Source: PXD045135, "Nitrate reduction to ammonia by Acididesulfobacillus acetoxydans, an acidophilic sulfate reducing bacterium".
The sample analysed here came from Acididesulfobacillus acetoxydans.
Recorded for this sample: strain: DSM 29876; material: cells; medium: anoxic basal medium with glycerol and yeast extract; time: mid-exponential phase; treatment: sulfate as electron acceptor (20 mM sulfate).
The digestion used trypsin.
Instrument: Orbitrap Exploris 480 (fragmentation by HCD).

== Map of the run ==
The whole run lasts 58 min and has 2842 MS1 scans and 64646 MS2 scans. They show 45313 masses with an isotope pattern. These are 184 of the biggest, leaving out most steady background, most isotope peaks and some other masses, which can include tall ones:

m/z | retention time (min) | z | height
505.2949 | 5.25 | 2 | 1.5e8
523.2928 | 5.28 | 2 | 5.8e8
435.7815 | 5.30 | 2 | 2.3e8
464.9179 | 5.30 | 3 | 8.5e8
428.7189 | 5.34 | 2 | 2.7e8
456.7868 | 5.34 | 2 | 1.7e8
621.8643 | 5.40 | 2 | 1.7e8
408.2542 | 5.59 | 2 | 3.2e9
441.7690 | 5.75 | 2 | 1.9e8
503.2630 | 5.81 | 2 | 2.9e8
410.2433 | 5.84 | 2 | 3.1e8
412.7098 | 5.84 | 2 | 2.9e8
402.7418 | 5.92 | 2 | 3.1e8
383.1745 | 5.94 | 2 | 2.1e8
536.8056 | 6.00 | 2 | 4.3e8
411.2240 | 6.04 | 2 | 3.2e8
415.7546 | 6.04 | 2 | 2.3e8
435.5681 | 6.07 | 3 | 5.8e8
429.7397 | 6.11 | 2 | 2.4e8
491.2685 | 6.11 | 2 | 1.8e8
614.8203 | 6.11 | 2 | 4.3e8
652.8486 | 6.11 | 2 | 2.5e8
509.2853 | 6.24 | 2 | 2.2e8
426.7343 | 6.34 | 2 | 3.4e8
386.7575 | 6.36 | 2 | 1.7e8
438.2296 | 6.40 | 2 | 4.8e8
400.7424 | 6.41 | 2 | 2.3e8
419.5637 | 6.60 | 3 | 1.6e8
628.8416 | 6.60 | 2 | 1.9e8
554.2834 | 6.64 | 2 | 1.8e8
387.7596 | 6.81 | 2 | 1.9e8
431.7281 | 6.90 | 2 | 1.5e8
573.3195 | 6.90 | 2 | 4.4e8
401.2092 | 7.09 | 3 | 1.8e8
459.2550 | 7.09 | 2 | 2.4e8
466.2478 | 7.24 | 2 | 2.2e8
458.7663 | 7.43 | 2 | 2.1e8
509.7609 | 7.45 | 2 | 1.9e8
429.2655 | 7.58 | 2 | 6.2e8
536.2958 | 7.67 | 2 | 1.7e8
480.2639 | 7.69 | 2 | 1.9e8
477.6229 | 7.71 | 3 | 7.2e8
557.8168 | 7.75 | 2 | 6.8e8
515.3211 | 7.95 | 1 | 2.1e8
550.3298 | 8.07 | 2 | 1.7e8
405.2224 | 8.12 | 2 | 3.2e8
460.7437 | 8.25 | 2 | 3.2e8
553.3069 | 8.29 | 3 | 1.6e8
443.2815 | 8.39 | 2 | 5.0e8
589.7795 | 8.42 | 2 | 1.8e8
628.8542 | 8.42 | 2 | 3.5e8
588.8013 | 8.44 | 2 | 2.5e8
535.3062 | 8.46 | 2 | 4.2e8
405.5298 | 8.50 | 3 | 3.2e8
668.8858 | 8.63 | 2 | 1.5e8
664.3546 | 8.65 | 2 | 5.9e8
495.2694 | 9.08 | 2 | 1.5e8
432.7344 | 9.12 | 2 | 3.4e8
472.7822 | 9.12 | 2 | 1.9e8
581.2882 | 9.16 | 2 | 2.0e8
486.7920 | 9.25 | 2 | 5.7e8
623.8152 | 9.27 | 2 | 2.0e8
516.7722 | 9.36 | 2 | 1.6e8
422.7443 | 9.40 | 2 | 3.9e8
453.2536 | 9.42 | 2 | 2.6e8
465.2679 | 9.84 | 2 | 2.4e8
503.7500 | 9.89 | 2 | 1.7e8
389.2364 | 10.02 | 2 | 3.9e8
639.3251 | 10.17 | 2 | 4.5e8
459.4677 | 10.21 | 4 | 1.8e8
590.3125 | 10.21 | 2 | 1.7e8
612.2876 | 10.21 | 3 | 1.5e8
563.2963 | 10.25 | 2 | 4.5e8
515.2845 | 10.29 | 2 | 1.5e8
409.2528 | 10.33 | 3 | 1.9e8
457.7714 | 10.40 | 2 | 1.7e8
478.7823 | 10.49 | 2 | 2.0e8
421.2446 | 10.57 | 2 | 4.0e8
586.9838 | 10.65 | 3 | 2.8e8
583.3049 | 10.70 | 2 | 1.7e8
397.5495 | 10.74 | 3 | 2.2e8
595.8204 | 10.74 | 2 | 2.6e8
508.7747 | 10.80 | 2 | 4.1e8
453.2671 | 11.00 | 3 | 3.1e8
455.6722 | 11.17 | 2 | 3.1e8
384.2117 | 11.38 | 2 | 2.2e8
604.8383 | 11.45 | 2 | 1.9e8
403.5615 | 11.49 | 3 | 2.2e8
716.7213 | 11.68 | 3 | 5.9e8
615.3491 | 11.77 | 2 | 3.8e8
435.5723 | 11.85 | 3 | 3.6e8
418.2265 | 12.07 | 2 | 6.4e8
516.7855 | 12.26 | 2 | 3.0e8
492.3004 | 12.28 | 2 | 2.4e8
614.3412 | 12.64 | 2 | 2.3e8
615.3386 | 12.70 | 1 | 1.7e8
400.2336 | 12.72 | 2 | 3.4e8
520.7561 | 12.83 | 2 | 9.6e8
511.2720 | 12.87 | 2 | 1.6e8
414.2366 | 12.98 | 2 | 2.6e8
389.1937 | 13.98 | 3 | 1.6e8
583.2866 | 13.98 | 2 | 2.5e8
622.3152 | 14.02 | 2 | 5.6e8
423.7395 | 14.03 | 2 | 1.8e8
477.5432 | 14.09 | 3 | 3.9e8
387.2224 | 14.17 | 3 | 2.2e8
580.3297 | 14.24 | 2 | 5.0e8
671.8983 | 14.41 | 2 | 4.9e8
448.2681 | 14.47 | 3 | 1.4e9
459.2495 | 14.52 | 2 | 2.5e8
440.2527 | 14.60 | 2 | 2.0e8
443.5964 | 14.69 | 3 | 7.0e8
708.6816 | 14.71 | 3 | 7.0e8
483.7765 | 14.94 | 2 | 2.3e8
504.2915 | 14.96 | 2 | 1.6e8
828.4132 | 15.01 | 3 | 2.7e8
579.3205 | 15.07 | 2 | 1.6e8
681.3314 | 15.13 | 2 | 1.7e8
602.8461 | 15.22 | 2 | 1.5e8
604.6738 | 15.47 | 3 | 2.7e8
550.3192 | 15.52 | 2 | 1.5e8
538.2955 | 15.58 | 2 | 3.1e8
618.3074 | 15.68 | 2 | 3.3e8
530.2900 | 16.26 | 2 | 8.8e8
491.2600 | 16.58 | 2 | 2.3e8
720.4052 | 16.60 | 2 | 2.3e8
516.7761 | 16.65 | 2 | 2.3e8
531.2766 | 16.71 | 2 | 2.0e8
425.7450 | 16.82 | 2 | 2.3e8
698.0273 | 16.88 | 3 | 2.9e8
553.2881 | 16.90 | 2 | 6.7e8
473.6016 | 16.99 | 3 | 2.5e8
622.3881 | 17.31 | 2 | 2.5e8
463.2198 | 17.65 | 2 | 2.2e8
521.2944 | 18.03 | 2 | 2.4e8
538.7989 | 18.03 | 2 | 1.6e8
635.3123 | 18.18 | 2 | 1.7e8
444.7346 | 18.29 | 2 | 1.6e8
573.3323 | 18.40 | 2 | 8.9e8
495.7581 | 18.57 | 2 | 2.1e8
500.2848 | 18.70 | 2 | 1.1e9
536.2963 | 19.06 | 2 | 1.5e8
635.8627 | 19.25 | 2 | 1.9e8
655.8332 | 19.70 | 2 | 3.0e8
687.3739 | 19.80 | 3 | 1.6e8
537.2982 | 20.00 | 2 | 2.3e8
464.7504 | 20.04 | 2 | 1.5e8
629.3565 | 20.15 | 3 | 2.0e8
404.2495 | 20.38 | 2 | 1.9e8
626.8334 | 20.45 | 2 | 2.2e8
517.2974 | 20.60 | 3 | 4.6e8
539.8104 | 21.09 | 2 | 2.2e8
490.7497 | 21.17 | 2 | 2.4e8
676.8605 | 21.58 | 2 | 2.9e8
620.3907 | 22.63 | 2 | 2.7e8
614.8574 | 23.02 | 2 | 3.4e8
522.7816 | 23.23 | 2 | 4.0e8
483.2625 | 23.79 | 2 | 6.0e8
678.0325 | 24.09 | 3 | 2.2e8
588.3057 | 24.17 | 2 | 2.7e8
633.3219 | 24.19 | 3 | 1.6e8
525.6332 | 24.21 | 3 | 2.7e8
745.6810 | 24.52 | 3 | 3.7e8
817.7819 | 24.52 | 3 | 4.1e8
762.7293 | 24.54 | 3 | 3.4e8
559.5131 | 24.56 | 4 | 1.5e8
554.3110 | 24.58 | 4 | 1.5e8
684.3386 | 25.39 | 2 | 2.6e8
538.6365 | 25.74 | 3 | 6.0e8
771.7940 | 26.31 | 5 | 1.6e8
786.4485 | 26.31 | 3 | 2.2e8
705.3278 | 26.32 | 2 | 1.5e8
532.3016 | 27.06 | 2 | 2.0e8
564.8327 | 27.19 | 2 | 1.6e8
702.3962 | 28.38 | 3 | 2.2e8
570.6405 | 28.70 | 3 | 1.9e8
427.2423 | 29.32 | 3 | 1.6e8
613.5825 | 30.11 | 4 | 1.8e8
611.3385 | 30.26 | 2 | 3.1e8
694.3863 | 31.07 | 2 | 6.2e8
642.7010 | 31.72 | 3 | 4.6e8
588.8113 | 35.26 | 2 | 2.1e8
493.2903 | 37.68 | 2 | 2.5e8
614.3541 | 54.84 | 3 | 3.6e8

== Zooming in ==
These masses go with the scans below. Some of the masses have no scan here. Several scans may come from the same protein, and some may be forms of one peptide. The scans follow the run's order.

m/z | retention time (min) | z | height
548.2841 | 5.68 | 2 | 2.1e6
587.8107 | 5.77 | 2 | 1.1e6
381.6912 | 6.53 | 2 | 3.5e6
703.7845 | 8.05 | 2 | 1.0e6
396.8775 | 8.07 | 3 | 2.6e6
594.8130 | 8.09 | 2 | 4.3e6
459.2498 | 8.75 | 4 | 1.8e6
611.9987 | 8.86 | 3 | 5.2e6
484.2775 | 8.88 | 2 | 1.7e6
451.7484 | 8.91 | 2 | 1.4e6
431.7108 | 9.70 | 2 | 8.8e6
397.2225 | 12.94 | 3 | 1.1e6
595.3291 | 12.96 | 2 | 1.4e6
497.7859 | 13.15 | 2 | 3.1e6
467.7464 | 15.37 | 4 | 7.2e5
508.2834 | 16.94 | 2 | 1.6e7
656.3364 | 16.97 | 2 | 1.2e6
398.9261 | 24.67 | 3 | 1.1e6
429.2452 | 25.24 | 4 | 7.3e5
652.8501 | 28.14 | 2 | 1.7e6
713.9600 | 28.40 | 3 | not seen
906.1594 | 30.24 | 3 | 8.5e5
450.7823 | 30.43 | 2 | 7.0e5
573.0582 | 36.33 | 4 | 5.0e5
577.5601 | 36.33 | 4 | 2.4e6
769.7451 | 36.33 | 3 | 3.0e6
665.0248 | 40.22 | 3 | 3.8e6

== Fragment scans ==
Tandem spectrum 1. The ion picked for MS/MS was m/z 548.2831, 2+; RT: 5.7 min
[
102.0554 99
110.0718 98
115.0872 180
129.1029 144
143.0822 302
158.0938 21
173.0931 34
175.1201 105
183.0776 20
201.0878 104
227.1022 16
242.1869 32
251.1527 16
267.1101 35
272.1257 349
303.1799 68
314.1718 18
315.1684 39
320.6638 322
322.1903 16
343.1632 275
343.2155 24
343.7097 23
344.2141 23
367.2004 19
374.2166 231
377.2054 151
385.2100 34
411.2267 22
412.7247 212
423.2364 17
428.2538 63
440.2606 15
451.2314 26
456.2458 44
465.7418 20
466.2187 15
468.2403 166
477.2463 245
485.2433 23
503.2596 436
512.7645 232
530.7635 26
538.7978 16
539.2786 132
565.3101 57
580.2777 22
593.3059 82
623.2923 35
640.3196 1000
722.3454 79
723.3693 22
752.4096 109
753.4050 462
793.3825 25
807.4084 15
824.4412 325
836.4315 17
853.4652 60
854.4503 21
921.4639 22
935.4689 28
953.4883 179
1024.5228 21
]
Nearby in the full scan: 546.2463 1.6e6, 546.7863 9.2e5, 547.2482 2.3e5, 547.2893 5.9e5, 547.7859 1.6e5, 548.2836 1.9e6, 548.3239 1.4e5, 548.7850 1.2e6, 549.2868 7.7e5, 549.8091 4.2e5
Peak identities:
- y1 +R, 175.1201
- y3 +GA, 303.1799
- y4 +A, 374.2166
- y5 +E, 503.2596
- y6 +H, 640.3196
- y6^2, 320.6638
- y7 +L, 753.4050
- y7^2, 377.2054
- y8 +A, 824.4412
- y8^2, 412.7247
- y9 +E, 953.4883
- y9^2, 477.2463
- y10 +A, 1024.5228
- y10^2, 512.7645
- b2 +AA, 143.0822
- b3 +E, 272.1257
- b4 +A, 343.1632
- b5 +L, 456.2458
- b6 +H, 593.3059
- b7 +E, 722.3454
- b8 +A, 793.3825
- y1-17, 158.0938
- y6-17, 623.2923
- y8-17, 807.4084
- y9-18, 935.4689
- y9-18^2, 468.2403
- a2, 115.0872
- a4, 315.1684
- a5, 428.2538
- a6, 565.3101
- p-18^2, 539.2786
- int(AE-28), 173.0931
- int(AE-18), 183.0776
- int(AE), 201.0878
- int(LH), 251.1527
- int(HE), 267.1101
- int(EAL), 314.1718
- int(ALH), 322.1903
- int(AEAL), 385.2100
- int(EALH), 451.2314
- immonium E, 102.0554
- immonium H, 110.0718
Leading candidate: AAEALHEAGAR
ID confidence: 0.99
From: Orotidine 5'-phosphate decarboxylase (pyrF, A0A8S0VYB1)

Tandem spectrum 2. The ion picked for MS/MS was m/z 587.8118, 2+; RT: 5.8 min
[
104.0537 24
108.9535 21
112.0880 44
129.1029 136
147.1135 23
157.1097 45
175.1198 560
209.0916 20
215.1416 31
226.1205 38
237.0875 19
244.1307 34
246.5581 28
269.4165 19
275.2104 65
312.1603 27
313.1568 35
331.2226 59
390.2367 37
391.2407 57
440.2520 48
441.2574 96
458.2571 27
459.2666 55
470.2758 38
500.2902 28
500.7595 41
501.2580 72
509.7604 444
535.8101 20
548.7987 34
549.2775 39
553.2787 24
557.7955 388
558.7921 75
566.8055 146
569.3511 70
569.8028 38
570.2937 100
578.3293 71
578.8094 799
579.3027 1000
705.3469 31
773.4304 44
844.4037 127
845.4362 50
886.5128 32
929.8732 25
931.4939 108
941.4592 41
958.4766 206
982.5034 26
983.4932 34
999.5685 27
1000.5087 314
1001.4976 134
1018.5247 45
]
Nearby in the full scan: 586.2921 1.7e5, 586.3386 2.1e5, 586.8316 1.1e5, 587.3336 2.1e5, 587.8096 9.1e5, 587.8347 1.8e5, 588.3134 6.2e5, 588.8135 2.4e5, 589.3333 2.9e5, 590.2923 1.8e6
Peak identities:
- y1 +R, 175.1198
- y2 +R, 331.2226
- y6, 705.3469
- y9 +AIE, 1018.5247
- y9^2, 509.7604
- b4, 470.2758
- b8, 844.4037
- b9 +R, 1000.5087
- b9^2, 500.7595
- y1-18, 157.1097
- y9-17, 1001.4976
- y9-17^2, 501.2580
- b9-18, 982.5034
- b9-17, 983.4932
- p-18^2, 578.8094
- p-17^2, 579.3027
- immonium M, 104.0537
- immonium R-17, 112.0880
Leading candidate: RAIEGMGERR
ID confidence: 0.25
From: Glucose-6-phosphate isomerase (pgi, A0A8S0XBH7), if the peptide is right

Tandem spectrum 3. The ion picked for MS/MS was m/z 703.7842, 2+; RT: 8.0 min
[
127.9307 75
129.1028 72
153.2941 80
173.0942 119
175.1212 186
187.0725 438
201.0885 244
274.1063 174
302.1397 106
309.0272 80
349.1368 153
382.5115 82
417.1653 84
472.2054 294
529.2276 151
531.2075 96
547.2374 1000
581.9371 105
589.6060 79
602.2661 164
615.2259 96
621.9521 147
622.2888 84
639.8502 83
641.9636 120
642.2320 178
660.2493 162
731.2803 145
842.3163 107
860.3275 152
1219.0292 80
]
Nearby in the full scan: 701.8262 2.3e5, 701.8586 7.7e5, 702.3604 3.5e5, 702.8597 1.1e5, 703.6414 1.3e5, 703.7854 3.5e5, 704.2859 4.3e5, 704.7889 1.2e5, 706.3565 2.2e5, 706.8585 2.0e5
Peak identities:
- y4, 349.1368
- y6 +PT, 547.2374
- b2 +AE, 201.0885
- b3 +T, 302.1397
- b4 +D, 417.1653
- b7 +DGA, 660.2493
- b8 +A, 731.2803
- b9 +E, 860.3275
- y2-18, 187.0725
- y6-18, 529.2276
- b7-18, 642.2320
- b9-18, 842.3163
- a2, 173.0942
- int(SGE), 274.1063
- int(PTSGE), 472.2054
Leading candidate: AETDDGAAEPTSGEG
ID confidence: 0.99
From: Preprotein translocase, YajC subunit (DEACI_2351, A0A8S0WP49)

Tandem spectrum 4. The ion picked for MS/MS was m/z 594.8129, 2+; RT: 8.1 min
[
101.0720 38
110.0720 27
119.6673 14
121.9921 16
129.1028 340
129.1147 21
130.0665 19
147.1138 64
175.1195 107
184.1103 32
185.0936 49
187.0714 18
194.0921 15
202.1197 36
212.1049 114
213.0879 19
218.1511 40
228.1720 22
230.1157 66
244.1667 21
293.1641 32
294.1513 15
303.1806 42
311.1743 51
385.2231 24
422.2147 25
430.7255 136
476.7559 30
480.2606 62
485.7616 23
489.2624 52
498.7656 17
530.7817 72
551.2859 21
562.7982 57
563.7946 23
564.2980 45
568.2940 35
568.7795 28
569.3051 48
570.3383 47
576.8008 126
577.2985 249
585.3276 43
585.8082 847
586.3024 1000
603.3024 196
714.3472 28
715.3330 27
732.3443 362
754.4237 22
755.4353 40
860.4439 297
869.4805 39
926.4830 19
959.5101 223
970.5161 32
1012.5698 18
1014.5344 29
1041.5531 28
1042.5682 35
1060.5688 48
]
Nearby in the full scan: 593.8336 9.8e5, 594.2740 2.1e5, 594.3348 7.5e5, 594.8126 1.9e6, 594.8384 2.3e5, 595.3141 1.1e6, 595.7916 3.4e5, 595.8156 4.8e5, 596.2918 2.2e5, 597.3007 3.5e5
Peak identities:
- y1 +R, 175.1195
- y2 +Q, 303.1806
- y3 +W, 489.2624
- y4 +N, 603.3024
- y5 +E, 732.3443
- y6 +K, 860.4439
- y6^2, 430.7255
- y7 +V, 959.5101
- y7^2, 480.2606
- y8 +T, 1060.5688
- y8^2, 530.7817
- b2 +QT, 230.1157
- y5-18, 714.3472
- y5-17, 715.3330
- y6-17^2, 422.2147
- y8-18, 1042.5682
- b2-18, 212.1049
- b2-17, 213.0879
- b3-18, 311.1743
- b5-17, 569.3051
- a1, 101.0720
- a2, 202.1197
- p-18^2, 585.8082
- p-17^2, 586.3024
- int(VK), 228.1720
- immonium R, 129.1147
Leading candidate: QTVKENWQR
ID confidence: 0.99
From: Bifunctional protein GlmU (glmU, A0A8S0WVV4)

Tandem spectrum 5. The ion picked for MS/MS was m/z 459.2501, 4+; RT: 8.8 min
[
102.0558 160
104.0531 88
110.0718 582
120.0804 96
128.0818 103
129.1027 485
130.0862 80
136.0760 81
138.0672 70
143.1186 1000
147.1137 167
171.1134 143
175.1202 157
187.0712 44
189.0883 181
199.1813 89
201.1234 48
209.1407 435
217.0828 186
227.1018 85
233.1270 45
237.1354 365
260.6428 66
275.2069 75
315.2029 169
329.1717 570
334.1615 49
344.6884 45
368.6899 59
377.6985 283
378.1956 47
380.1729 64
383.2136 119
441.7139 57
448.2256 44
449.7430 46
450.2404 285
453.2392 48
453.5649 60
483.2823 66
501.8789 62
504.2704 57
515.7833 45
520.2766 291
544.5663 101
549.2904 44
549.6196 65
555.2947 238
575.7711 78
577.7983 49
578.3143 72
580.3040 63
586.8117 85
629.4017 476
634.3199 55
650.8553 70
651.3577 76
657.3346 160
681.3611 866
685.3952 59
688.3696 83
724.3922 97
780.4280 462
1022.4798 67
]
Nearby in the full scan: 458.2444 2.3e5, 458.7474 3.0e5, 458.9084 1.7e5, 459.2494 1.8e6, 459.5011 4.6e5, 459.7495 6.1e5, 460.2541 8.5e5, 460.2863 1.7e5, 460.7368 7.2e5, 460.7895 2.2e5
Peak identities:
- y1 +K, 147.1137
- y2 +K, 275.2069
- y5 +PEK, 629.4017
- y5^2, 315.2029
- y9^2, 515.7833
- y11^2 +AA, 586.8117
- y12^2 +K, 650.8553
- y13^2 +F, 724.3922
- y15^3 +SE, 555.2947
- b2 +GI, 171.1134
- b9^2, 453.2392
- y1-18, 129.1027
- y1-17, 130.0862
- y11-17^2, 578.3143
- a2, 143.1186
- immonium E, 102.0558
- immonium F, 120.0804
- y12^2 13C, 651.3577
Leading candidate: GISEFKAATNGEPEKKK
ID confidence: 0.99
From: Sec-independent protein translocase protein TatA (tatA, A0A8S0W4F2)

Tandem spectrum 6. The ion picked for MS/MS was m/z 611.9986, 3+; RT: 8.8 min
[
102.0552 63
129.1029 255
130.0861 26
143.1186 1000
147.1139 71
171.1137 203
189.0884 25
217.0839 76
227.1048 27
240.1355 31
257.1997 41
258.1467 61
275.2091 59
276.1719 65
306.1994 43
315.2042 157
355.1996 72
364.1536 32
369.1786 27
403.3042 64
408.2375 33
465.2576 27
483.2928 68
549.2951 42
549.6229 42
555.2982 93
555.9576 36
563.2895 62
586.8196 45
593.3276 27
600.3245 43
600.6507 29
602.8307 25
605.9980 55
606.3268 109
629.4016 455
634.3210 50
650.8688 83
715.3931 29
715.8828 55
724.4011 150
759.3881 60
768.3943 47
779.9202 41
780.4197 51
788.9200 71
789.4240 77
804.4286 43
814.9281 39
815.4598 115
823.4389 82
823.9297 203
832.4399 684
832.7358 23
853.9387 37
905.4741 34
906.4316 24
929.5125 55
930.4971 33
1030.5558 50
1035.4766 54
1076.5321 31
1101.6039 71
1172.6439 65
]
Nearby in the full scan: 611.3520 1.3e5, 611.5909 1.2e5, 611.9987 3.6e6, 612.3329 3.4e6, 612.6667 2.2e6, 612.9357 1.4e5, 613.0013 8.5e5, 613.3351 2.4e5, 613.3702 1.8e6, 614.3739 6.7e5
The same neutral mass as scan 5, in a different charge state and at about the same time. The peaks in common include scan 5's y1, y2, y5, y5^2, y11^2, y12^2, y13^2 and y15^3.
Peak identities:
- y1 +K, 147.1139
- y2 +K, 275.2091
- y3 +K, 403.3042
- y5 +PE, 629.4016
- y5^2, 315.2042
- y7 +GE, 815.4598
- y7^2, 408.2375
- y8 +N, 929.5125
- y8^2, 465.2576
- y9 +T, 1030.5558
- y10 +A, 1101.6039
- y11 +A, 1172.6439
- y11^2, 586.8196
- y12^2 +K, 650.8688
- y13^2 +F, 724.4011
- y14^2 +E, 788.9200
- y15^2 +S, 832.4399
- y15^3, 555.2982
- b2 +GI, 171.1137
- b3 +S, 258.1467
- b8, 804.4286
- b9 +T, 905.4741
- b11 +NG, 1076.5321
- y1-18, 129.1029
- y1-17, 130.0861
- y2-18, 257.1997
- y5-18^2, 306.1994
- y13-18^2, 715.3931
- y13-17^2, 715.8828
- y14-18^2, 779.9202
- y14-17^2, 780.4197
- y15-18^2, 823.4389
- y15-17^2, 823.9297
- b3-18, 240.1355
- b4-18, 369.1786
- a2, 143.1186
- p-18^3, 605.9980
- p-17^3, 606.3268
- int(SE-28), 189.0884
- int(SE), 217.0839
- int(EP), 227.1048
- int(FK), 276.1719
- int(PEK), 355.1996
- int(SEF), 364.1536
- int(PEKK), 483.2928
- immonium E, 102.0552
- y14^2 13C, 789.4240
Leading candidate: GISEFKAATNGEPEKKK
ID confidence: 0.99
From: Sec-independent protein translocase protein TatA (tatA, A0A8S0W4F2)

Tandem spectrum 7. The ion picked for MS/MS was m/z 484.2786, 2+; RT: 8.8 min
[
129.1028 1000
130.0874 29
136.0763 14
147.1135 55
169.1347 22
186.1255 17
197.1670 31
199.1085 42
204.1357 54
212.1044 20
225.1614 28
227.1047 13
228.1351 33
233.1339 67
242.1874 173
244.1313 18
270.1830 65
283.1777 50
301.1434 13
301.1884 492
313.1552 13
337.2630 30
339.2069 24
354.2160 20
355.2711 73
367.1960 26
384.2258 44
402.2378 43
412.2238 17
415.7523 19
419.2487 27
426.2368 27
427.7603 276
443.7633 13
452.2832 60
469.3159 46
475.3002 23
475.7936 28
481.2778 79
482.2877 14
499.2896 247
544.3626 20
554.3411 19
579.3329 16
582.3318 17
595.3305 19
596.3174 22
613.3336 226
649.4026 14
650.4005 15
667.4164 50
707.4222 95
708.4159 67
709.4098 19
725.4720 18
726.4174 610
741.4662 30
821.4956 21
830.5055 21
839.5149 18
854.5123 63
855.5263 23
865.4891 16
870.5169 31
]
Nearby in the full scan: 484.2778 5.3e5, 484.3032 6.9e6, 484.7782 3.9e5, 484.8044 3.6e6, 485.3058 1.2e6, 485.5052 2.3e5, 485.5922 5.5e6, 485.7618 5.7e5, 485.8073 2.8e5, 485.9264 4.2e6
Peak identities: none made
Leading candidate: unidentified
A peptide near this m/z would explain some peaks: LKLNPTPGK/2 at m/z 484.30, with y1 147.1135, y2 204.1357, b2 242.1874, y3 301.1884, b3 355.2711, y4 402.2378, b4 469.3159, y5 499.2896, y6 613.3336, b6 667.4164, y7 726.4174, y8 854.5123

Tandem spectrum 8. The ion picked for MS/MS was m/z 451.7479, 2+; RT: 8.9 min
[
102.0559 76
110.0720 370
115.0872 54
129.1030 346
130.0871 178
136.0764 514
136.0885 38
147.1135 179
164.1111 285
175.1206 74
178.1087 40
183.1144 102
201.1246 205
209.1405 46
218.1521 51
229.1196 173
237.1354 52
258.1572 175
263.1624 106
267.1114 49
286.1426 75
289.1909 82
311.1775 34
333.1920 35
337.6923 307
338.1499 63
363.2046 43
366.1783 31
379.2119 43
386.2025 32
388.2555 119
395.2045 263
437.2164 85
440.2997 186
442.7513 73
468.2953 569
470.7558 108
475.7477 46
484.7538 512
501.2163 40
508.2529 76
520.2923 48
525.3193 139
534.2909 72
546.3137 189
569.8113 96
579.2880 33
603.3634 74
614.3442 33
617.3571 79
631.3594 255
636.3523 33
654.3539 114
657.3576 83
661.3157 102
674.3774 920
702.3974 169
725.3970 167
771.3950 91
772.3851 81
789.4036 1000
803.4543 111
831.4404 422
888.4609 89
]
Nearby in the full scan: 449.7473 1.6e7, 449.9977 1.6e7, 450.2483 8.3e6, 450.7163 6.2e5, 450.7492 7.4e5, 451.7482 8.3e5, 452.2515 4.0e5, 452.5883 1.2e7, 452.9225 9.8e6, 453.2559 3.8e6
Peak identities:
- y1 +K, 147.1135
- y2 +W, 333.1920
- y4 +GR, 546.3137
- y5 +A, 617.3571
- y6 +G, 674.3774
- y6^2, 337.6923
- y7 +D, 789.4036
- y7^2, 395.2045
- b2 +ID, 229.1196
- b3 +G, 286.1426
- y1-18, 129.1030
- y1-17, 130.0871
- y6-17, 657.3576
- y7-18, 771.3950
- y7-17, 772.3851
- y7-18^2, 386.2025
- a2, 201.1246
Leading candidate: IDGAGRWK
ID confidence: 0.99
From: Binding-protein-dependent transport system inner membrane component (DEACI_1308, A0A8S0Y2D3)
Further peaks fit a co-eluting peptide: RTPLYAEHVAAK/3 at m/z 452.59, with y2 218.1521, b2 258.1572, y3 289.1909, y4 388.2555, b4 468.2953, y5 525.3193, b5 631.3594, b6 702.3974, y7 725.3970, b7 831.4404, y8 888.4609

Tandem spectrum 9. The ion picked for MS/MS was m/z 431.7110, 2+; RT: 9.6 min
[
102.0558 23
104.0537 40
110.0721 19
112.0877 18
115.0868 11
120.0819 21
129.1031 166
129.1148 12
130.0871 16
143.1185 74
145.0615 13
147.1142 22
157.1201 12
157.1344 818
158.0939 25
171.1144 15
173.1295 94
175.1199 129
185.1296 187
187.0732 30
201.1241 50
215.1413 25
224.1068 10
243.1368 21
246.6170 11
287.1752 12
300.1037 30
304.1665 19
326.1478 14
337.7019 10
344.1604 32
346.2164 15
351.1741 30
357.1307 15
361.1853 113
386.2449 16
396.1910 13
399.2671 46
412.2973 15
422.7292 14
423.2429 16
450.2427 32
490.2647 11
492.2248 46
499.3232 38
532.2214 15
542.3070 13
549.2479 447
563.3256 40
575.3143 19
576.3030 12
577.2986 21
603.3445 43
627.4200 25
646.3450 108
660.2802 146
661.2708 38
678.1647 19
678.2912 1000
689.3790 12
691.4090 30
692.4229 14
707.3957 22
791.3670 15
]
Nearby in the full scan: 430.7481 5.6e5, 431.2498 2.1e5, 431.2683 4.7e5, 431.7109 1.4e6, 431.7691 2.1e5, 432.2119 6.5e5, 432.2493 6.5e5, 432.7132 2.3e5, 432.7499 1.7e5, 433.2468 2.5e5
Peak identities:
- y1 +R, 175.1199
- y2 +E, 304.1665
- y3 +G, 361.1853
- y4 +M, 492.2248
- y4^2, 246.6170
- y5 +G, 549.2479
- y6 +E, 678.2912
- y7^2 +I, 396.1910
- b2 +AI, 185.1296
- y1-17, 158.0939
- y3-17, 344.1604
- y5-17, 532.2214
- y6-18, 660.2802
- y6-17, 661.2708
- a2, 157.1344
- int(EG), 187.0732
- int(IE-28), 215.1413
- int(IE), 243.1368
- immonium E, 102.0558
- immonium M, 104.0537
- immonium R-17, 112.0877
- immonium R, 129.1148
Leading candidate: AIEGMGER
ID confidence: 0.99
From: Glucose-6-phosphate isomerase (pgi, A0A8S0XBH7)

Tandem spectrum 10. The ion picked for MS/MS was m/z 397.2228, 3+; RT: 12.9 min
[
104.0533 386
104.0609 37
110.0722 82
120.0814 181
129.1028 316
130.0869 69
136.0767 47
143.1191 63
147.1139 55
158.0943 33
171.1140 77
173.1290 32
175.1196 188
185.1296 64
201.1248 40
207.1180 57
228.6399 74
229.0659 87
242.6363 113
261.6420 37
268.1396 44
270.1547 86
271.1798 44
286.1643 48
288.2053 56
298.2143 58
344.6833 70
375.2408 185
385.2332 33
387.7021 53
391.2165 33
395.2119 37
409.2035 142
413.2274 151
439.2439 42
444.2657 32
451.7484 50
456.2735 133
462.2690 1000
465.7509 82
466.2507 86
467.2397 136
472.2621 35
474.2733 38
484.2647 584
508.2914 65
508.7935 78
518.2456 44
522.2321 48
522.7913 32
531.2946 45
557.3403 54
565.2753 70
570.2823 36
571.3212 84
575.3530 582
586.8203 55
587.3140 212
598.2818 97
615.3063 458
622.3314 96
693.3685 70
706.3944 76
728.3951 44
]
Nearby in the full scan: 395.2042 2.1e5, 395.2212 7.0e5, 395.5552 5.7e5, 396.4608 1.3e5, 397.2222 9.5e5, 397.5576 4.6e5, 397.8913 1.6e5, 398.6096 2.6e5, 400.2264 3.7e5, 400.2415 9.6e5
Peak identities:
- y1 +R, 175.1196
- y2 +L, 288.2053
- y3 +S, 375.2408
- y4 +S, 462.2690
- y5 +L, 575.3530
- y6 +M, 706.3944
- y9^2 +RQA, 531.2946
- b3 +QRQ, 413.2274
- b3^2, 207.1180
- b4 +A, 484.2647
- b4^2, 242.6363
- b5 +M, 615.3063
- b6 +L, 728.3951
- y1-17, 158.0943
- y2-17, 271.1798
- y5-18, 557.3403
- y9-17^2, 522.7913
- b2-17, 268.1396
- b4-18, 466.2507
- b4-17, 467.2397
- b5-17, 598.2818
- a3, 385.2332
- a4, 456.2735
- a5, 587.3140
- p-18^3, 391.2165
- int(LS-28), 173.1290
- int(LS), 201.1248
- immonium M, 104.0533
Leading candidate: QRQAMLSSLR
ID confidence: 0.99
From: Preprotein translocase, YajC subunit (DEACI_2351, A0A8S0WP49)

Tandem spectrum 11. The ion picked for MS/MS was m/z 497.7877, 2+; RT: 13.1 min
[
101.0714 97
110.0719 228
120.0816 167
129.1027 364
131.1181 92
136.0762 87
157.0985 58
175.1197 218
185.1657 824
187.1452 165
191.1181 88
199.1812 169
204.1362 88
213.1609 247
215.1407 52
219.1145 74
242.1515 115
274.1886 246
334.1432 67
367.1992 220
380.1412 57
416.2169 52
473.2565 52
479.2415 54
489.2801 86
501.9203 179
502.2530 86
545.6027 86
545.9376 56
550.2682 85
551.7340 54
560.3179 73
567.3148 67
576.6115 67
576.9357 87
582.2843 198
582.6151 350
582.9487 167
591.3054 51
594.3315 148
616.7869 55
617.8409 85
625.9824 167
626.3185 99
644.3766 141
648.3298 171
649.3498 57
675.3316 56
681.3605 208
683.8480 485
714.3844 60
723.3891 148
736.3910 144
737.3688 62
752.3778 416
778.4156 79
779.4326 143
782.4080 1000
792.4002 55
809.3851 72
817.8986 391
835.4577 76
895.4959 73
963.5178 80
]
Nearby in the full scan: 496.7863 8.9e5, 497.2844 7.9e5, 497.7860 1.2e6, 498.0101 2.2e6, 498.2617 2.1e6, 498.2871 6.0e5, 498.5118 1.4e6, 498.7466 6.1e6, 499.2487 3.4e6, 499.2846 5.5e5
Peak identities:
- y2 +GK, 204.1362
- y3 +Y, 367.1992
- y6 +GGI, 594.3315
- y7 +S, 681.3605
- y8 +T, 782.4080
- y9 +I, 895.4959
- b2 +VI, 213.1609
- y1-18, 129.1027
- a2, 185.1657
- immonium Y, 136.0762
Leading candidate: VITSGGIYGK
ID confidence: 0.99
From: Preprotein translocase, YajC subunit (DEACI_2351, A0A8S0WP49)

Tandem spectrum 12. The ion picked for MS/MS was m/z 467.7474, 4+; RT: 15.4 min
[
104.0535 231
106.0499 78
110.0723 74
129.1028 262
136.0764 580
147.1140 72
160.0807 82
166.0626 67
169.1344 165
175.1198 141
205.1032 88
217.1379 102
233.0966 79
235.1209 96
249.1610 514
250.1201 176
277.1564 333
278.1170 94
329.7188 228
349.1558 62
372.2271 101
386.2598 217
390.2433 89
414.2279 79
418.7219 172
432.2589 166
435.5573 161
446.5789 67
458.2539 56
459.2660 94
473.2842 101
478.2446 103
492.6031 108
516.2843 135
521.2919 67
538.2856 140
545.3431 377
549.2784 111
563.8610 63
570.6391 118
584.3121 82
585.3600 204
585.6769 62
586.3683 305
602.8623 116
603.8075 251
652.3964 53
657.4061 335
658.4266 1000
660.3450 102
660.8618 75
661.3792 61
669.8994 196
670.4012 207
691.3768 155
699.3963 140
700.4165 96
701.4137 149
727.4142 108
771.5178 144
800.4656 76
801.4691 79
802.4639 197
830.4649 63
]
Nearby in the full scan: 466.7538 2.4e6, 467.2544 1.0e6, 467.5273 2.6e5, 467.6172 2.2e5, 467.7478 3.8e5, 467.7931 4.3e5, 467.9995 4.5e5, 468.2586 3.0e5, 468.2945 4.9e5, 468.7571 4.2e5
Peak identities:
- y1 +R, 175.1198
- y3 +EK, 432.2589
- y9^2, 538.2856
- y10^2 +M, 603.8075
- y11^2 +L, 660.3450
- b4, 478.2446
- b5 +A, 549.2784
- immonium M, 104.0535
- immonium Y, 136.0764
Leading candidate: RGTYALMGRPGFEEKR
ID confidence: 0.90
From: Glucose-6-phosphate isomerase (pgi, A0A8S0XBH7)

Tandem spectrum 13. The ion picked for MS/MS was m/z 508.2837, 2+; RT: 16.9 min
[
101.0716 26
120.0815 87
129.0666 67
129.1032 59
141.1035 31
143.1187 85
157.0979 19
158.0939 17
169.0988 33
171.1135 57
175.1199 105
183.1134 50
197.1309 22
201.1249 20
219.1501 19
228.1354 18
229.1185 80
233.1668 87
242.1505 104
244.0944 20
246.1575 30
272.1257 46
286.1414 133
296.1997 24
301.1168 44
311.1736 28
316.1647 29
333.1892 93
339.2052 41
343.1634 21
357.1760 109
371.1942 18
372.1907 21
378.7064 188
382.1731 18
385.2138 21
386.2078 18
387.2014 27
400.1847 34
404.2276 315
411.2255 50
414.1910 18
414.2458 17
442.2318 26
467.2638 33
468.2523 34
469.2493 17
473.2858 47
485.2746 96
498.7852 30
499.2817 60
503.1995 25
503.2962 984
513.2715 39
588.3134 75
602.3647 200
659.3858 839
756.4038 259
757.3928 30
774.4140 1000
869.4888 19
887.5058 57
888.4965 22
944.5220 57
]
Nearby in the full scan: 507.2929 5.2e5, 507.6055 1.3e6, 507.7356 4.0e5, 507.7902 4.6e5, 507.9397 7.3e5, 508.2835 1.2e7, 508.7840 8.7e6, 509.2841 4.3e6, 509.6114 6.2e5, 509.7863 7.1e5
Peak identities:
- y1 +R, 175.1199
- y2 +A, 246.1575
- y3 +S, 333.1892
- y4 +A, 404.2276
- y5 +V, 503.2962
- y6 +V, 602.3647
- y7 +G, 659.3858
- y8 +D, 774.4140
- y9 +L, 887.5058
- y10 +G, 944.5220
- b2 +AG, 129.0666
- b3 +L, 242.1505
- b4 +D, 357.1760
- b6 +GV, 513.2715
- y1-17, 158.0939
- y3-17, 316.1647
- y4-17, 387.2014
- y8-18, 756.4038
- y8-17, 757.3928
- y8-18^2, 378.7064
- y9-18, 869.4888
- a2, 101.0716
- a6, 485.2746
- p-18^2, 499.2817
- int(GV-28), 129.1032
- int(GL-28), 143.1187
- int(GV), 157.0979
- int(GL), 171.1135
- int(LD-28), 201.1249
- int(LD), 229.1185
- int(DGV), 272.1257
- int(GLD), 286.1414
- int(GLDG), 343.1634
- int(DGVV), 371.1942
Leading candidate: AGLDGVVASAR
ID confidence: 0.99
From: Orotidine 5'-phosphate decarboxylase (pyrF, A0A8S0VYB1)

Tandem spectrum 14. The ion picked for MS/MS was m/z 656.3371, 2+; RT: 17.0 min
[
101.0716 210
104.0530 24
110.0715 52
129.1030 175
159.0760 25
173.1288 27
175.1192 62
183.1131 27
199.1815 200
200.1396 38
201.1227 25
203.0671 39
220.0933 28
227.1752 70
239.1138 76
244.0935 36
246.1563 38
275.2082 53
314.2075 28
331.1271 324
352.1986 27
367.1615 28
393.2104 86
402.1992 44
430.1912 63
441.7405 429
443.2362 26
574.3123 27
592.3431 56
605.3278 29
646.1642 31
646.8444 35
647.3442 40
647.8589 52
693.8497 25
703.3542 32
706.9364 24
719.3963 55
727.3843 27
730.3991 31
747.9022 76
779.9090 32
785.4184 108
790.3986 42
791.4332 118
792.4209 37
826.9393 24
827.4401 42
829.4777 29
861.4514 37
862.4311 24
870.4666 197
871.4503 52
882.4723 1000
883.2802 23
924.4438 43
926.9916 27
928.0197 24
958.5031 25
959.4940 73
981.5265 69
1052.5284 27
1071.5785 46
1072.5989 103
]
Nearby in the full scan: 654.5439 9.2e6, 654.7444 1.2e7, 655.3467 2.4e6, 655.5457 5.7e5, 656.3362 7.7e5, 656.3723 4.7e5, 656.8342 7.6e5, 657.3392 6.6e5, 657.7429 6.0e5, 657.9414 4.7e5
Peak identities:
- y1 +R, 175.1192
- y2 +A, 246.1563
- y7, 785.4184
- y7^2, 393.2104
- y8 +P, 882.4723
- y8^2, 441.7405
- y9 +V, 981.5265
- b2 +SD, 203.0671
- b3 +Q, 331.1271
- b4 +V, 430.1912
- a4, 402.1992
- int(DQ), 244.0935
- immonium Q, 101.0716
Leading candidate: SDQVPPEIAEAR
ID confidence: 0.99
From: Ribosomal protein uS12 methylthiotransferase RimO (rimO, A0A8S0X6G2)

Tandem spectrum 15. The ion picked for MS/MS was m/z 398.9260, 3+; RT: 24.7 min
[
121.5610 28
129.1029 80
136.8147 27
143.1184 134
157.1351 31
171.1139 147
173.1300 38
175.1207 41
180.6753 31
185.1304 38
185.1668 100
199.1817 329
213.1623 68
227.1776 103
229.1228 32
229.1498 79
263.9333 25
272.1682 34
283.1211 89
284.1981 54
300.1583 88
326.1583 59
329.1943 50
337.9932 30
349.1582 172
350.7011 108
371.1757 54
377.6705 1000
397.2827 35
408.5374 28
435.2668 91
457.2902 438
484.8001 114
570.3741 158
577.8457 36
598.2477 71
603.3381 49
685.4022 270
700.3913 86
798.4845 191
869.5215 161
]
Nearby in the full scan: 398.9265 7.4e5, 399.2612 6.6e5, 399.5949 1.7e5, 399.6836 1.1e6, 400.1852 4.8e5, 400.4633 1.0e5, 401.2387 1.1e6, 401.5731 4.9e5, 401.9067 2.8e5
Peak identities:
- y4, 457.2902
- y4^2, 229.1498
- y5 +L, 570.3741
- y6 +D, 685.4022
- y7 +L, 798.4845
- y8 +A, 869.5215
- y8^2, 435.2668
- y9^2 +V, 484.8001
- b2 +II, 227.1776
- b4 +VA, 397.2827
- y1-18, 129.1029
- a2, 199.1817
- int(VA-28), 143.1184
- int(AL-28), 157.1351
- int(VA), 171.1139
- int(AL), 185.1304
- int(IV-28), 185.1668
- int(IV), 213.1623
- int(IVA), 284.1981
- int(ALD), 300.1583
Leading candidate: IIVALDLPGRK
ID confidence: 0.99
From: Orotidine 5'-phosphate decarboxylase (pyrF, A0A8S0VYB1)

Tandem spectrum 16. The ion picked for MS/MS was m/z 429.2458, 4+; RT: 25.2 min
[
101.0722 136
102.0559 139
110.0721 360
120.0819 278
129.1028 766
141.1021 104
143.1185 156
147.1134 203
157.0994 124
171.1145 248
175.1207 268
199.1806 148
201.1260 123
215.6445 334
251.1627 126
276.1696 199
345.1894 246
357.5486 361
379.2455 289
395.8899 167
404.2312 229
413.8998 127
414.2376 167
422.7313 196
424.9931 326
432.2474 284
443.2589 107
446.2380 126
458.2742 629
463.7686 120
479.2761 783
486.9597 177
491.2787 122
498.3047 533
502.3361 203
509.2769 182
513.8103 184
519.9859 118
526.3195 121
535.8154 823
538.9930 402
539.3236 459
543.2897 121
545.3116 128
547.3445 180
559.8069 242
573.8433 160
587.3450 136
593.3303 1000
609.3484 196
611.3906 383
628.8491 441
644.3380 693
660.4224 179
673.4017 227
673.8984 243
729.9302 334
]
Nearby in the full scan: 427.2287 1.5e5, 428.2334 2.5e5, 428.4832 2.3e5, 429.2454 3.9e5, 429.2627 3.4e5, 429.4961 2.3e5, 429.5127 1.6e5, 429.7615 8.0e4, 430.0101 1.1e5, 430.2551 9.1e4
Peak identities:
- y1 +R, 175.1207
- y2 +T, 276.1696
- y3 +Q, 404.2312
- y6^2 +RFH, 422.7313
- y7^2 +I, 479.2761
- y8^2 +L, 535.8154
- y8^3, 357.5486
- y9^2 +D, 593.3303
- y9^3, 395.8899
- y10^2 +A, 628.8491
- b3 +SRT, 345.1894
- b4 +L, 458.2742
- b6 +AD, 644.3380
- b9^2 +LIR, 513.8103
- b10^2 +F, 587.3450
- p-17^4, 424.9931
- int(DLIR), 498.3047
- immonium Q, 101.0722
- immonium H, 110.0721
- immonium F, 120.0819
Leading candidate: SRTLADLIRFHQTR
ID confidence: 0.99
From: Bifunctional protein GlmU (glmU, A0A8S0WVV4)

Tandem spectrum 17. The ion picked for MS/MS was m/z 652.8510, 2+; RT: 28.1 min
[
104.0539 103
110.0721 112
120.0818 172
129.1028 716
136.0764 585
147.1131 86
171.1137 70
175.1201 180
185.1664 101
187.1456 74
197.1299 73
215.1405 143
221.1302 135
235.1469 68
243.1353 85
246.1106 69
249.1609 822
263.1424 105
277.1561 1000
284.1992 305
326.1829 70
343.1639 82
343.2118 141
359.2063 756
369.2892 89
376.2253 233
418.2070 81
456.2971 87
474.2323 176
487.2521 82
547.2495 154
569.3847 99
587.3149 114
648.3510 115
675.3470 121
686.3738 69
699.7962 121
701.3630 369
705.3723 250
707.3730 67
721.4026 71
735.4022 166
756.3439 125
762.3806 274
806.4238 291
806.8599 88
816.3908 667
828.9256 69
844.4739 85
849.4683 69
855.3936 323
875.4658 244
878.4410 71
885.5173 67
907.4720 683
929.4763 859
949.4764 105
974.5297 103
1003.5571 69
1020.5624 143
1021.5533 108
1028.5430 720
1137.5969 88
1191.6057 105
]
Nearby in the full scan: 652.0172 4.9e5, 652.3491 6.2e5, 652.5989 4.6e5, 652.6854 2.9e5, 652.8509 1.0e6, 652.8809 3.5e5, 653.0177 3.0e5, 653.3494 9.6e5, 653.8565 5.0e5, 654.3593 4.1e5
Peak identities:
- y1 +R, 175.1201
- y3 +PS, 359.2063
- y4 +D, 474.2323
- y5 +I, 587.3149
- y6 +N, 701.3630
- y7 +D, 816.3908
- y8 +L, 929.4763
- y9 +V, 1028.5430
- y10 +Y, 1191.6057
- b2 +LY, 277.1561
- b3 +V, 376.2253
- a2, 249.1609
- int(YV-28), 235.1469
- int(YV), 263.1424
- int(LDN), 343.1639
- immonium Y, 136.0764
Leading candidate: LYVLDNIDPSR
ID confidence: 0.99
From: Glucose-6-phosphate isomerase (pgi, A0A8S0XBH7)
Further peaks fit a co-eluting peptide: TGSIKPHTKFSGEVYVLSKEEGGR/4 at m/z 652.35, with b3 246.1106, y4 418.2070, y5 547.2495, y6 675.3470, b7 721.4026, y7 762.3806, y8 875.4658, y9 974.5297, y10 1137.5969

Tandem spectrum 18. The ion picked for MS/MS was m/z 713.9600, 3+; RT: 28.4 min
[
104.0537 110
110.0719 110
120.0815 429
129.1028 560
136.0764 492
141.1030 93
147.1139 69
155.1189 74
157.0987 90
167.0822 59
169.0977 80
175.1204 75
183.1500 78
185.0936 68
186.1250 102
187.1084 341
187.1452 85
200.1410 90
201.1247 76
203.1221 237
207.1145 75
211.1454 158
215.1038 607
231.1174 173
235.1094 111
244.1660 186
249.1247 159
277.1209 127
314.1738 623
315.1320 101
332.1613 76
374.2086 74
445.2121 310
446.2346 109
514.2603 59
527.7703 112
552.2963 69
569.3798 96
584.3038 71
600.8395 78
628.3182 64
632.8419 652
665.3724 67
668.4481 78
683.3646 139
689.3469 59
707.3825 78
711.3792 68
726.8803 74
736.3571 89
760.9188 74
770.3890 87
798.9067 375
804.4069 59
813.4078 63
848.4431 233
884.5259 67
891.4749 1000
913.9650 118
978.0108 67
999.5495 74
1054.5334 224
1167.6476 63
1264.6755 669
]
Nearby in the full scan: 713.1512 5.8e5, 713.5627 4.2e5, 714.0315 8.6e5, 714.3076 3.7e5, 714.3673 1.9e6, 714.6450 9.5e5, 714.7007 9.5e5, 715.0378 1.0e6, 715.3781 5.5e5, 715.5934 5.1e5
Peak identities: none made
Leading candidate: not identified

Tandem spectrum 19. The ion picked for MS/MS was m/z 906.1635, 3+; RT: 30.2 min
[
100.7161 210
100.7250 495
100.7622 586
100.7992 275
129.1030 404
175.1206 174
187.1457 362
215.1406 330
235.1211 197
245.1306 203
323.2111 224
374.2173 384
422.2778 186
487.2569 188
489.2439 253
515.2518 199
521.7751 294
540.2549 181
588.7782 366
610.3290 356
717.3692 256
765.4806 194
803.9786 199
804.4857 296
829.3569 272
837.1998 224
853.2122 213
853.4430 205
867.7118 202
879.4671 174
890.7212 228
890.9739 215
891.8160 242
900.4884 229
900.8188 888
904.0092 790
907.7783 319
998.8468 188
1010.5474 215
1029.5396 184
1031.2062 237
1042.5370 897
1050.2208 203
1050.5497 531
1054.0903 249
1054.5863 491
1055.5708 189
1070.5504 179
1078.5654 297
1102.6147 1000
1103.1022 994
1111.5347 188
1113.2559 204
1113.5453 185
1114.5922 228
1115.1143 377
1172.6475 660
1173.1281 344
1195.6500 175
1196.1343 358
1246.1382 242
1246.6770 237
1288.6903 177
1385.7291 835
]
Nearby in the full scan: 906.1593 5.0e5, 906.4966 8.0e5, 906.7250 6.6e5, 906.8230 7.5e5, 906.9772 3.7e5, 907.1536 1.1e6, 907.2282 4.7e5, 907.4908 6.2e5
Peak identities:
- y1 +R, 175.1206
- y3 +QA, 374.2173
- y4 +D, 489.2439
- b6, 610.3290
- b15^2, 803.9786
- b22^2, 1114.5922
- b8-17, 853.4430
- p-17^3, 900.4884
- b15^2 13C, 804.4857
Leading candidate: RALGPDFLLVTPGIRPPGSAPDDQAR
ID confidence: 0.60
From: Orotidine 5'-phosphate decarboxylase (pyrF, A0A8S0VYB1), if the peptide is right

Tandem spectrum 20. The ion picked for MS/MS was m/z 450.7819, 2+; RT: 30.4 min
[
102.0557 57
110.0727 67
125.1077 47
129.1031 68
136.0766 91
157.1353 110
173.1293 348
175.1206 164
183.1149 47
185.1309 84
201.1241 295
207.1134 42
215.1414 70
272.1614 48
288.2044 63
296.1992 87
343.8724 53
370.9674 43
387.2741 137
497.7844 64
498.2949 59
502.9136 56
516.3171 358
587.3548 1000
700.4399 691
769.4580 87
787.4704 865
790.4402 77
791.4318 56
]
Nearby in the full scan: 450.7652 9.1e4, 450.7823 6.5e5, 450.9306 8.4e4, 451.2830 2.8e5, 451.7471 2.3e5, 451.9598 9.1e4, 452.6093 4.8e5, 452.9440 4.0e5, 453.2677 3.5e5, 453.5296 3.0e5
Peak identities:
- y1 +R, 175.1206
- y2 +L, 288.2044
- y3 +V, 387.2741
- y4 +E, 516.3171
- y5 +A, 587.3548
- y6 +L, 700.4399
- y7 +S, 787.4704
- b2 +LS, 201.1241
- y7-18, 769.4580
- b2-18, 183.1149
- b3-18, 296.1992
- a2, 173.1293
- int(LA-28), 157.1353
- int(LA), 185.1309
- int(SLA), 272.1614
- immonium E, 102.0557
Leading candidate: LSLAEVLR
ID confidence: 0.99
From: ABC transporter (DEACI_0082, A0A8S0X2S3)

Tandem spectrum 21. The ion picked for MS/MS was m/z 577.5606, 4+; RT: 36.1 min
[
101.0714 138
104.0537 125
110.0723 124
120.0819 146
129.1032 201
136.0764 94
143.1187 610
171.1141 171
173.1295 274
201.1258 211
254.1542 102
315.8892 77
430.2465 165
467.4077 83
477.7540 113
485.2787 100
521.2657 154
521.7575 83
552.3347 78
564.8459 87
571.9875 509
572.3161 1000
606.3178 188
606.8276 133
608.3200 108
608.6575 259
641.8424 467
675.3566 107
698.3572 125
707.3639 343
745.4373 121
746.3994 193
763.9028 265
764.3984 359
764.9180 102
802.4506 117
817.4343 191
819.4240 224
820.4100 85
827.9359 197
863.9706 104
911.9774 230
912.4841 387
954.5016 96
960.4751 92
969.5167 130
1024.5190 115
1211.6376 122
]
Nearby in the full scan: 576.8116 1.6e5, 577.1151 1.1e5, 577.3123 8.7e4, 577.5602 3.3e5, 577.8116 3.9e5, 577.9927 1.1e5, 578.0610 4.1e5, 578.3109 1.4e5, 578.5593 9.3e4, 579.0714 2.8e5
Peak identities:
- y5, 675.3566
- y6 +A, 746.3994
- y7 +A, 817.4343
- y8 +H, 954.5016
- y8^2, 477.7540
- y9^2 +S, 521.2657
- y11 +GI, 1211.6376
- y11^2, 606.3178
- y12^2 +A, 641.8424
- y13^2 +M, 707.3639
- y14^2 +L, 763.9028
- y15^2 +Q, 827.9359
- y17^2 +PA, 911.9774
- y17^3, 608.3200
- b2 +GI, 171.1141
- b5 +TVN, 485.2787
- y1-18, 129.1032
- y9-17, 1024.5190
- y13-18^2, 698.3572
- y15-17^2, 819.4240
- y18-17^2, 960.4751
- b3-18, 254.1542
- b8-17, 764.3984
- a2, 143.1187
- int(TV-28), 173.1295
- int(TV), 201.1258
- immonium Q, 101.0714
- immonium M, 104.0537
- immonium H, 110.0723
- y17^2 13C, 912.4841
Leading candidate: GITVNPAQLMAGISHAAWREGK
ID confidence: 0.99
From: Glucose-6-phosphate isomerase (pgi, A0A8S0XBH7)

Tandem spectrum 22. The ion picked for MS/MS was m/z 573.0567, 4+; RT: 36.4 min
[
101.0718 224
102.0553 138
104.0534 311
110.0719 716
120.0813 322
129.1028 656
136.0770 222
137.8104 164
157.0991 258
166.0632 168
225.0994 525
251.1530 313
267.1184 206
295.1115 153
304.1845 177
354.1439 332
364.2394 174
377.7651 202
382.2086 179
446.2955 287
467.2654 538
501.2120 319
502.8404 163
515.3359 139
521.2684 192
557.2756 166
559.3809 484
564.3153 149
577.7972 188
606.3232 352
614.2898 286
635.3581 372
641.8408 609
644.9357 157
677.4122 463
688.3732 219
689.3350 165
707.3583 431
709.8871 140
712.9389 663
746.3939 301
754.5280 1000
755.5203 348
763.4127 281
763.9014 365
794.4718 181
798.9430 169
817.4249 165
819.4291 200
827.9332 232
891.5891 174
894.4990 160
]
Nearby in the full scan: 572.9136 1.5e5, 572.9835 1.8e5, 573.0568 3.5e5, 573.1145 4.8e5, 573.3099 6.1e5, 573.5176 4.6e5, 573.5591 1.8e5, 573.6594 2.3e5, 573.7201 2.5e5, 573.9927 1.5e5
Relative to scan 21, the neutral mass is about 18.02 Da lighter. Recurring here: scan 21's y6, y7, y9^2, y11^2, y12^2, y13^2, y14^2 and y15^2. Shifted by that mass: scan 21's b5 to 467.2654.
Peak identities:
- y6, 746.3939
- y7 +A, 817.4249
- y9^2 +SH, 521.2684
- y10^2 +I, 577.7972
- y11^2 +G, 606.3232
- y12^2 +A, 641.8408
- y13^2 +M, 707.3583
- y14^2 +L, 763.9014
- y15^2 +Q, 827.9332
- b5, 467.2654
- b6 +P, 564.3153
- b7 +A, 635.3581
- b8 +Q, 763.4127
- y1-18, 129.1028
- y15-17^2, 819.4291
- int(VNPA), 382.2086
- immonium Q, 101.0718
- immonium E, 102.0553
- immonium M, 104.0534
- immonium H, 110.0719
Leading candidate: GIT(-h2o)VNPAQLMAGISHAAWREGK
ID confidence: 0.80
From: Glucose-6-phosphate isomerase (pgi, A0A8S0XBH7), if the peptide is right

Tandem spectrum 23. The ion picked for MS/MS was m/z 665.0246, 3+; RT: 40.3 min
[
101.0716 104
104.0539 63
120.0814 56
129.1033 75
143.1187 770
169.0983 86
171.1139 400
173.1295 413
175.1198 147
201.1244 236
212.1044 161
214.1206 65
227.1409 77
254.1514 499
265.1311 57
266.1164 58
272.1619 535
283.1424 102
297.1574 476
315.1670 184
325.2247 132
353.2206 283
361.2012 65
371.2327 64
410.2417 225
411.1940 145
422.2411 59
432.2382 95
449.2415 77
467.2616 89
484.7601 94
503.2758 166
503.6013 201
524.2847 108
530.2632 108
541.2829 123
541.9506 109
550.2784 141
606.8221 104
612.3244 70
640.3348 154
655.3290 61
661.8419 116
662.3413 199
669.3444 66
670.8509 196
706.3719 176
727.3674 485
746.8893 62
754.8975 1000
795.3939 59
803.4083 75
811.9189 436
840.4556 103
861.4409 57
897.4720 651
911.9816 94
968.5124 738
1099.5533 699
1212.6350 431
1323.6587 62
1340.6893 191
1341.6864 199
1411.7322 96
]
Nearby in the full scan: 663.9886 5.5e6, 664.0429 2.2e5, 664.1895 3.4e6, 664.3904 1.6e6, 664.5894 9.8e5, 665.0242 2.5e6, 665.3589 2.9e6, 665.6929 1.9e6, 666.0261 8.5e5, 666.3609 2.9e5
Against scan 21, the neutral mass is about 314.16 Da lighter. Recurring here: scan 21's b2. Shifted by that mass: that scan's y5 to 361.2012 (y2 here), y6 to 432.2382 (y3 here), y7 to 503.2758 (y4 here), y8 to 640.3348 (y5 here), y11 to 897.4720 (y8 here).
Peak identities:
- y1 +R, 175.1198
- y2 +W, 361.2012
- y3 +A, 432.2382
- y4 +A, 503.2758
- y5 +H, 640.3348
- y6 +S, 727.3674
- y7 +I, 840.4556
- y8 +G, 897.4720
- y8^2, 449.2415
- y9 +A, 968.5124
- y9^2, 484.7601
- y10 +M, 1099.5533
- y10^2, 550.2784
- y11 +L, 1212.6350
- y11^2, 606.8221
- y12 +Q, 1340.6893
- y12^2, 670.8509
- y13 +A, 1411.7322
- y13^2, 706.3719
- y14^2 +P, 754.8975
- y15^2 +N, 811.9189
- y17^2 +TV, 911.9816
- b2 +GI, 171.1139
- b3 +T, 272.1619
- b4 +V, 371.2327
- y12-17, 1323.6587
- y12-18^2, 661.8419
- y12-17^2, 662.3413
- y15-17^2, 803.4083
- b3-18, 254.1514
- b4-18, 353.2206
- b5-18, 467.2616
- a2, 143.1187
- int(PA), 169.0983
- int(TV-28), 173.1295
- int(TV), 201.1244
- int(NP), 212.1044
- int(VN), 214.1206
- int(NPA), 283.1424
- int(PAQ), 297.1574
- int(TVN), 315.1670
- int(PAQL), 410.2417
- int(PAQLM), 541.2829
- int(PAQLMA), 612.3244
- immonium Q, 101.0716
- immonium M, 104.0539
- y12 13C, 1341.6864
Leading candidate: GITVNPAQLMAGISHAAWR
ID confidence: 0.99
From: Glucose-6-phosphate isomerase (pgi, A0A8S0XBH7)

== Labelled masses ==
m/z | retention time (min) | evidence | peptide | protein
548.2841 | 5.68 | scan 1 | AAEALHEAGAR | pyrF
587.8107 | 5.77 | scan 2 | RAIEGMGERR (only a guess) | pgi, if the peptide is right
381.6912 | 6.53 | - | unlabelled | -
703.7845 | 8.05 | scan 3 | AETDDGAAEPTSGEG | Preprotein translocase, YajC subunit (A0A8S0WP49)
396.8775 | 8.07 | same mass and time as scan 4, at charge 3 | QTVKENWQR | glmU
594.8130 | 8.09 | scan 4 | QTVKENWQR | glmU
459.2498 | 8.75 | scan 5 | GISEFKAATNGEPEKKK | tatA
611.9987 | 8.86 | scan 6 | GISEFKAATNGEPEKKK | tatA
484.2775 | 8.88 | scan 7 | unlabelled | -
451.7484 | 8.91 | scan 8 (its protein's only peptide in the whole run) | IDGAGRWK | Binding-protein-dependent transport system inner membrane component (A0A8S0Y2D3) (rests on one peptide)
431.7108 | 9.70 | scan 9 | AIEGMGER | pgi
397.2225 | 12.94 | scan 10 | QRQAMLSSLR | Preprotein translocase, YajC subunit (A0A8S0WP49)
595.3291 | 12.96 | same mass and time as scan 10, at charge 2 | QRQAMLSSLR | Preprotein translocase, YajC subunit (A0A8S0WP49)
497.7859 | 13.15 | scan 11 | VITSGGIYGK | Preprotein translocase, YajC subunit (A0A8S0WP49)
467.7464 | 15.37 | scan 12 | RGTYALMGRPGFEEKR | pgi
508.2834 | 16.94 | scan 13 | AGLDGVVASAR | pyrF
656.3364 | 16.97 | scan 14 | SDQVPPEIAEAR | rimO
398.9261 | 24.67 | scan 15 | IIVALDLPGRK | pyrF
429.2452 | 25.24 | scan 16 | SRTLADLIRFHQTR | glmU
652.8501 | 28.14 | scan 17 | LYVLDNIDPSR | pgi
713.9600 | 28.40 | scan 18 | unlabelled | -
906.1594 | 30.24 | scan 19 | RALGPDFLLVTPGIRPPGSAPDDQAR (uncertain) | pyrF, if the peptide is right
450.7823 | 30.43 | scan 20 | LSLAEVLR | ABC transporter (A0A8S0X2S3)
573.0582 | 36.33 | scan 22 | GIT(-h2o)VNPAQLMAGISHAAWREGK (uncertain) | pgi, if the peptide is right
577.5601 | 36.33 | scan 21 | GITVNPAQLMAGISHAAWREGK | pgi
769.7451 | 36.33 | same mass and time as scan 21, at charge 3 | GITVNPAQLMAGISHAAWREGK | pgi
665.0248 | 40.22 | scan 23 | GITVNPAQLMAGISHAAWR | pgi

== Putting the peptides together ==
- Scans 1, 13 and 15: 3 peptides of Orotidine 5'-phosphate decarboxylase (pyrF, A0A8S0VYB1). These scans cover residues 12-22, 105-115 and 160-170 of its 241 residues. Scan 19 may belong here too.
- Scans 3, 10 and 11: 3 peptides of Preprotein translocase, YajC subunit (DEACI_2351, A0A8S0WP49). These scans cover residues 34-43, 48-57 and 120-134 of its 134 residues.
- Scans 4 and 16: 2 peptides of Bifunctional protein GlmU (glmU, A0A8S0WVV4). These scans cover residues 108-121 and 441-449 of its 453 residues.
- Scans 9, 12, 17, 21 and 23: 5 peptides of Glucose-6-phosphate isomerase (pgi, A0A8S0XBH7). These scans cover residues 120-130, 250-271, 440-455 and 457-464 of its 468 residues. Scans 2 and 22 may belong here too.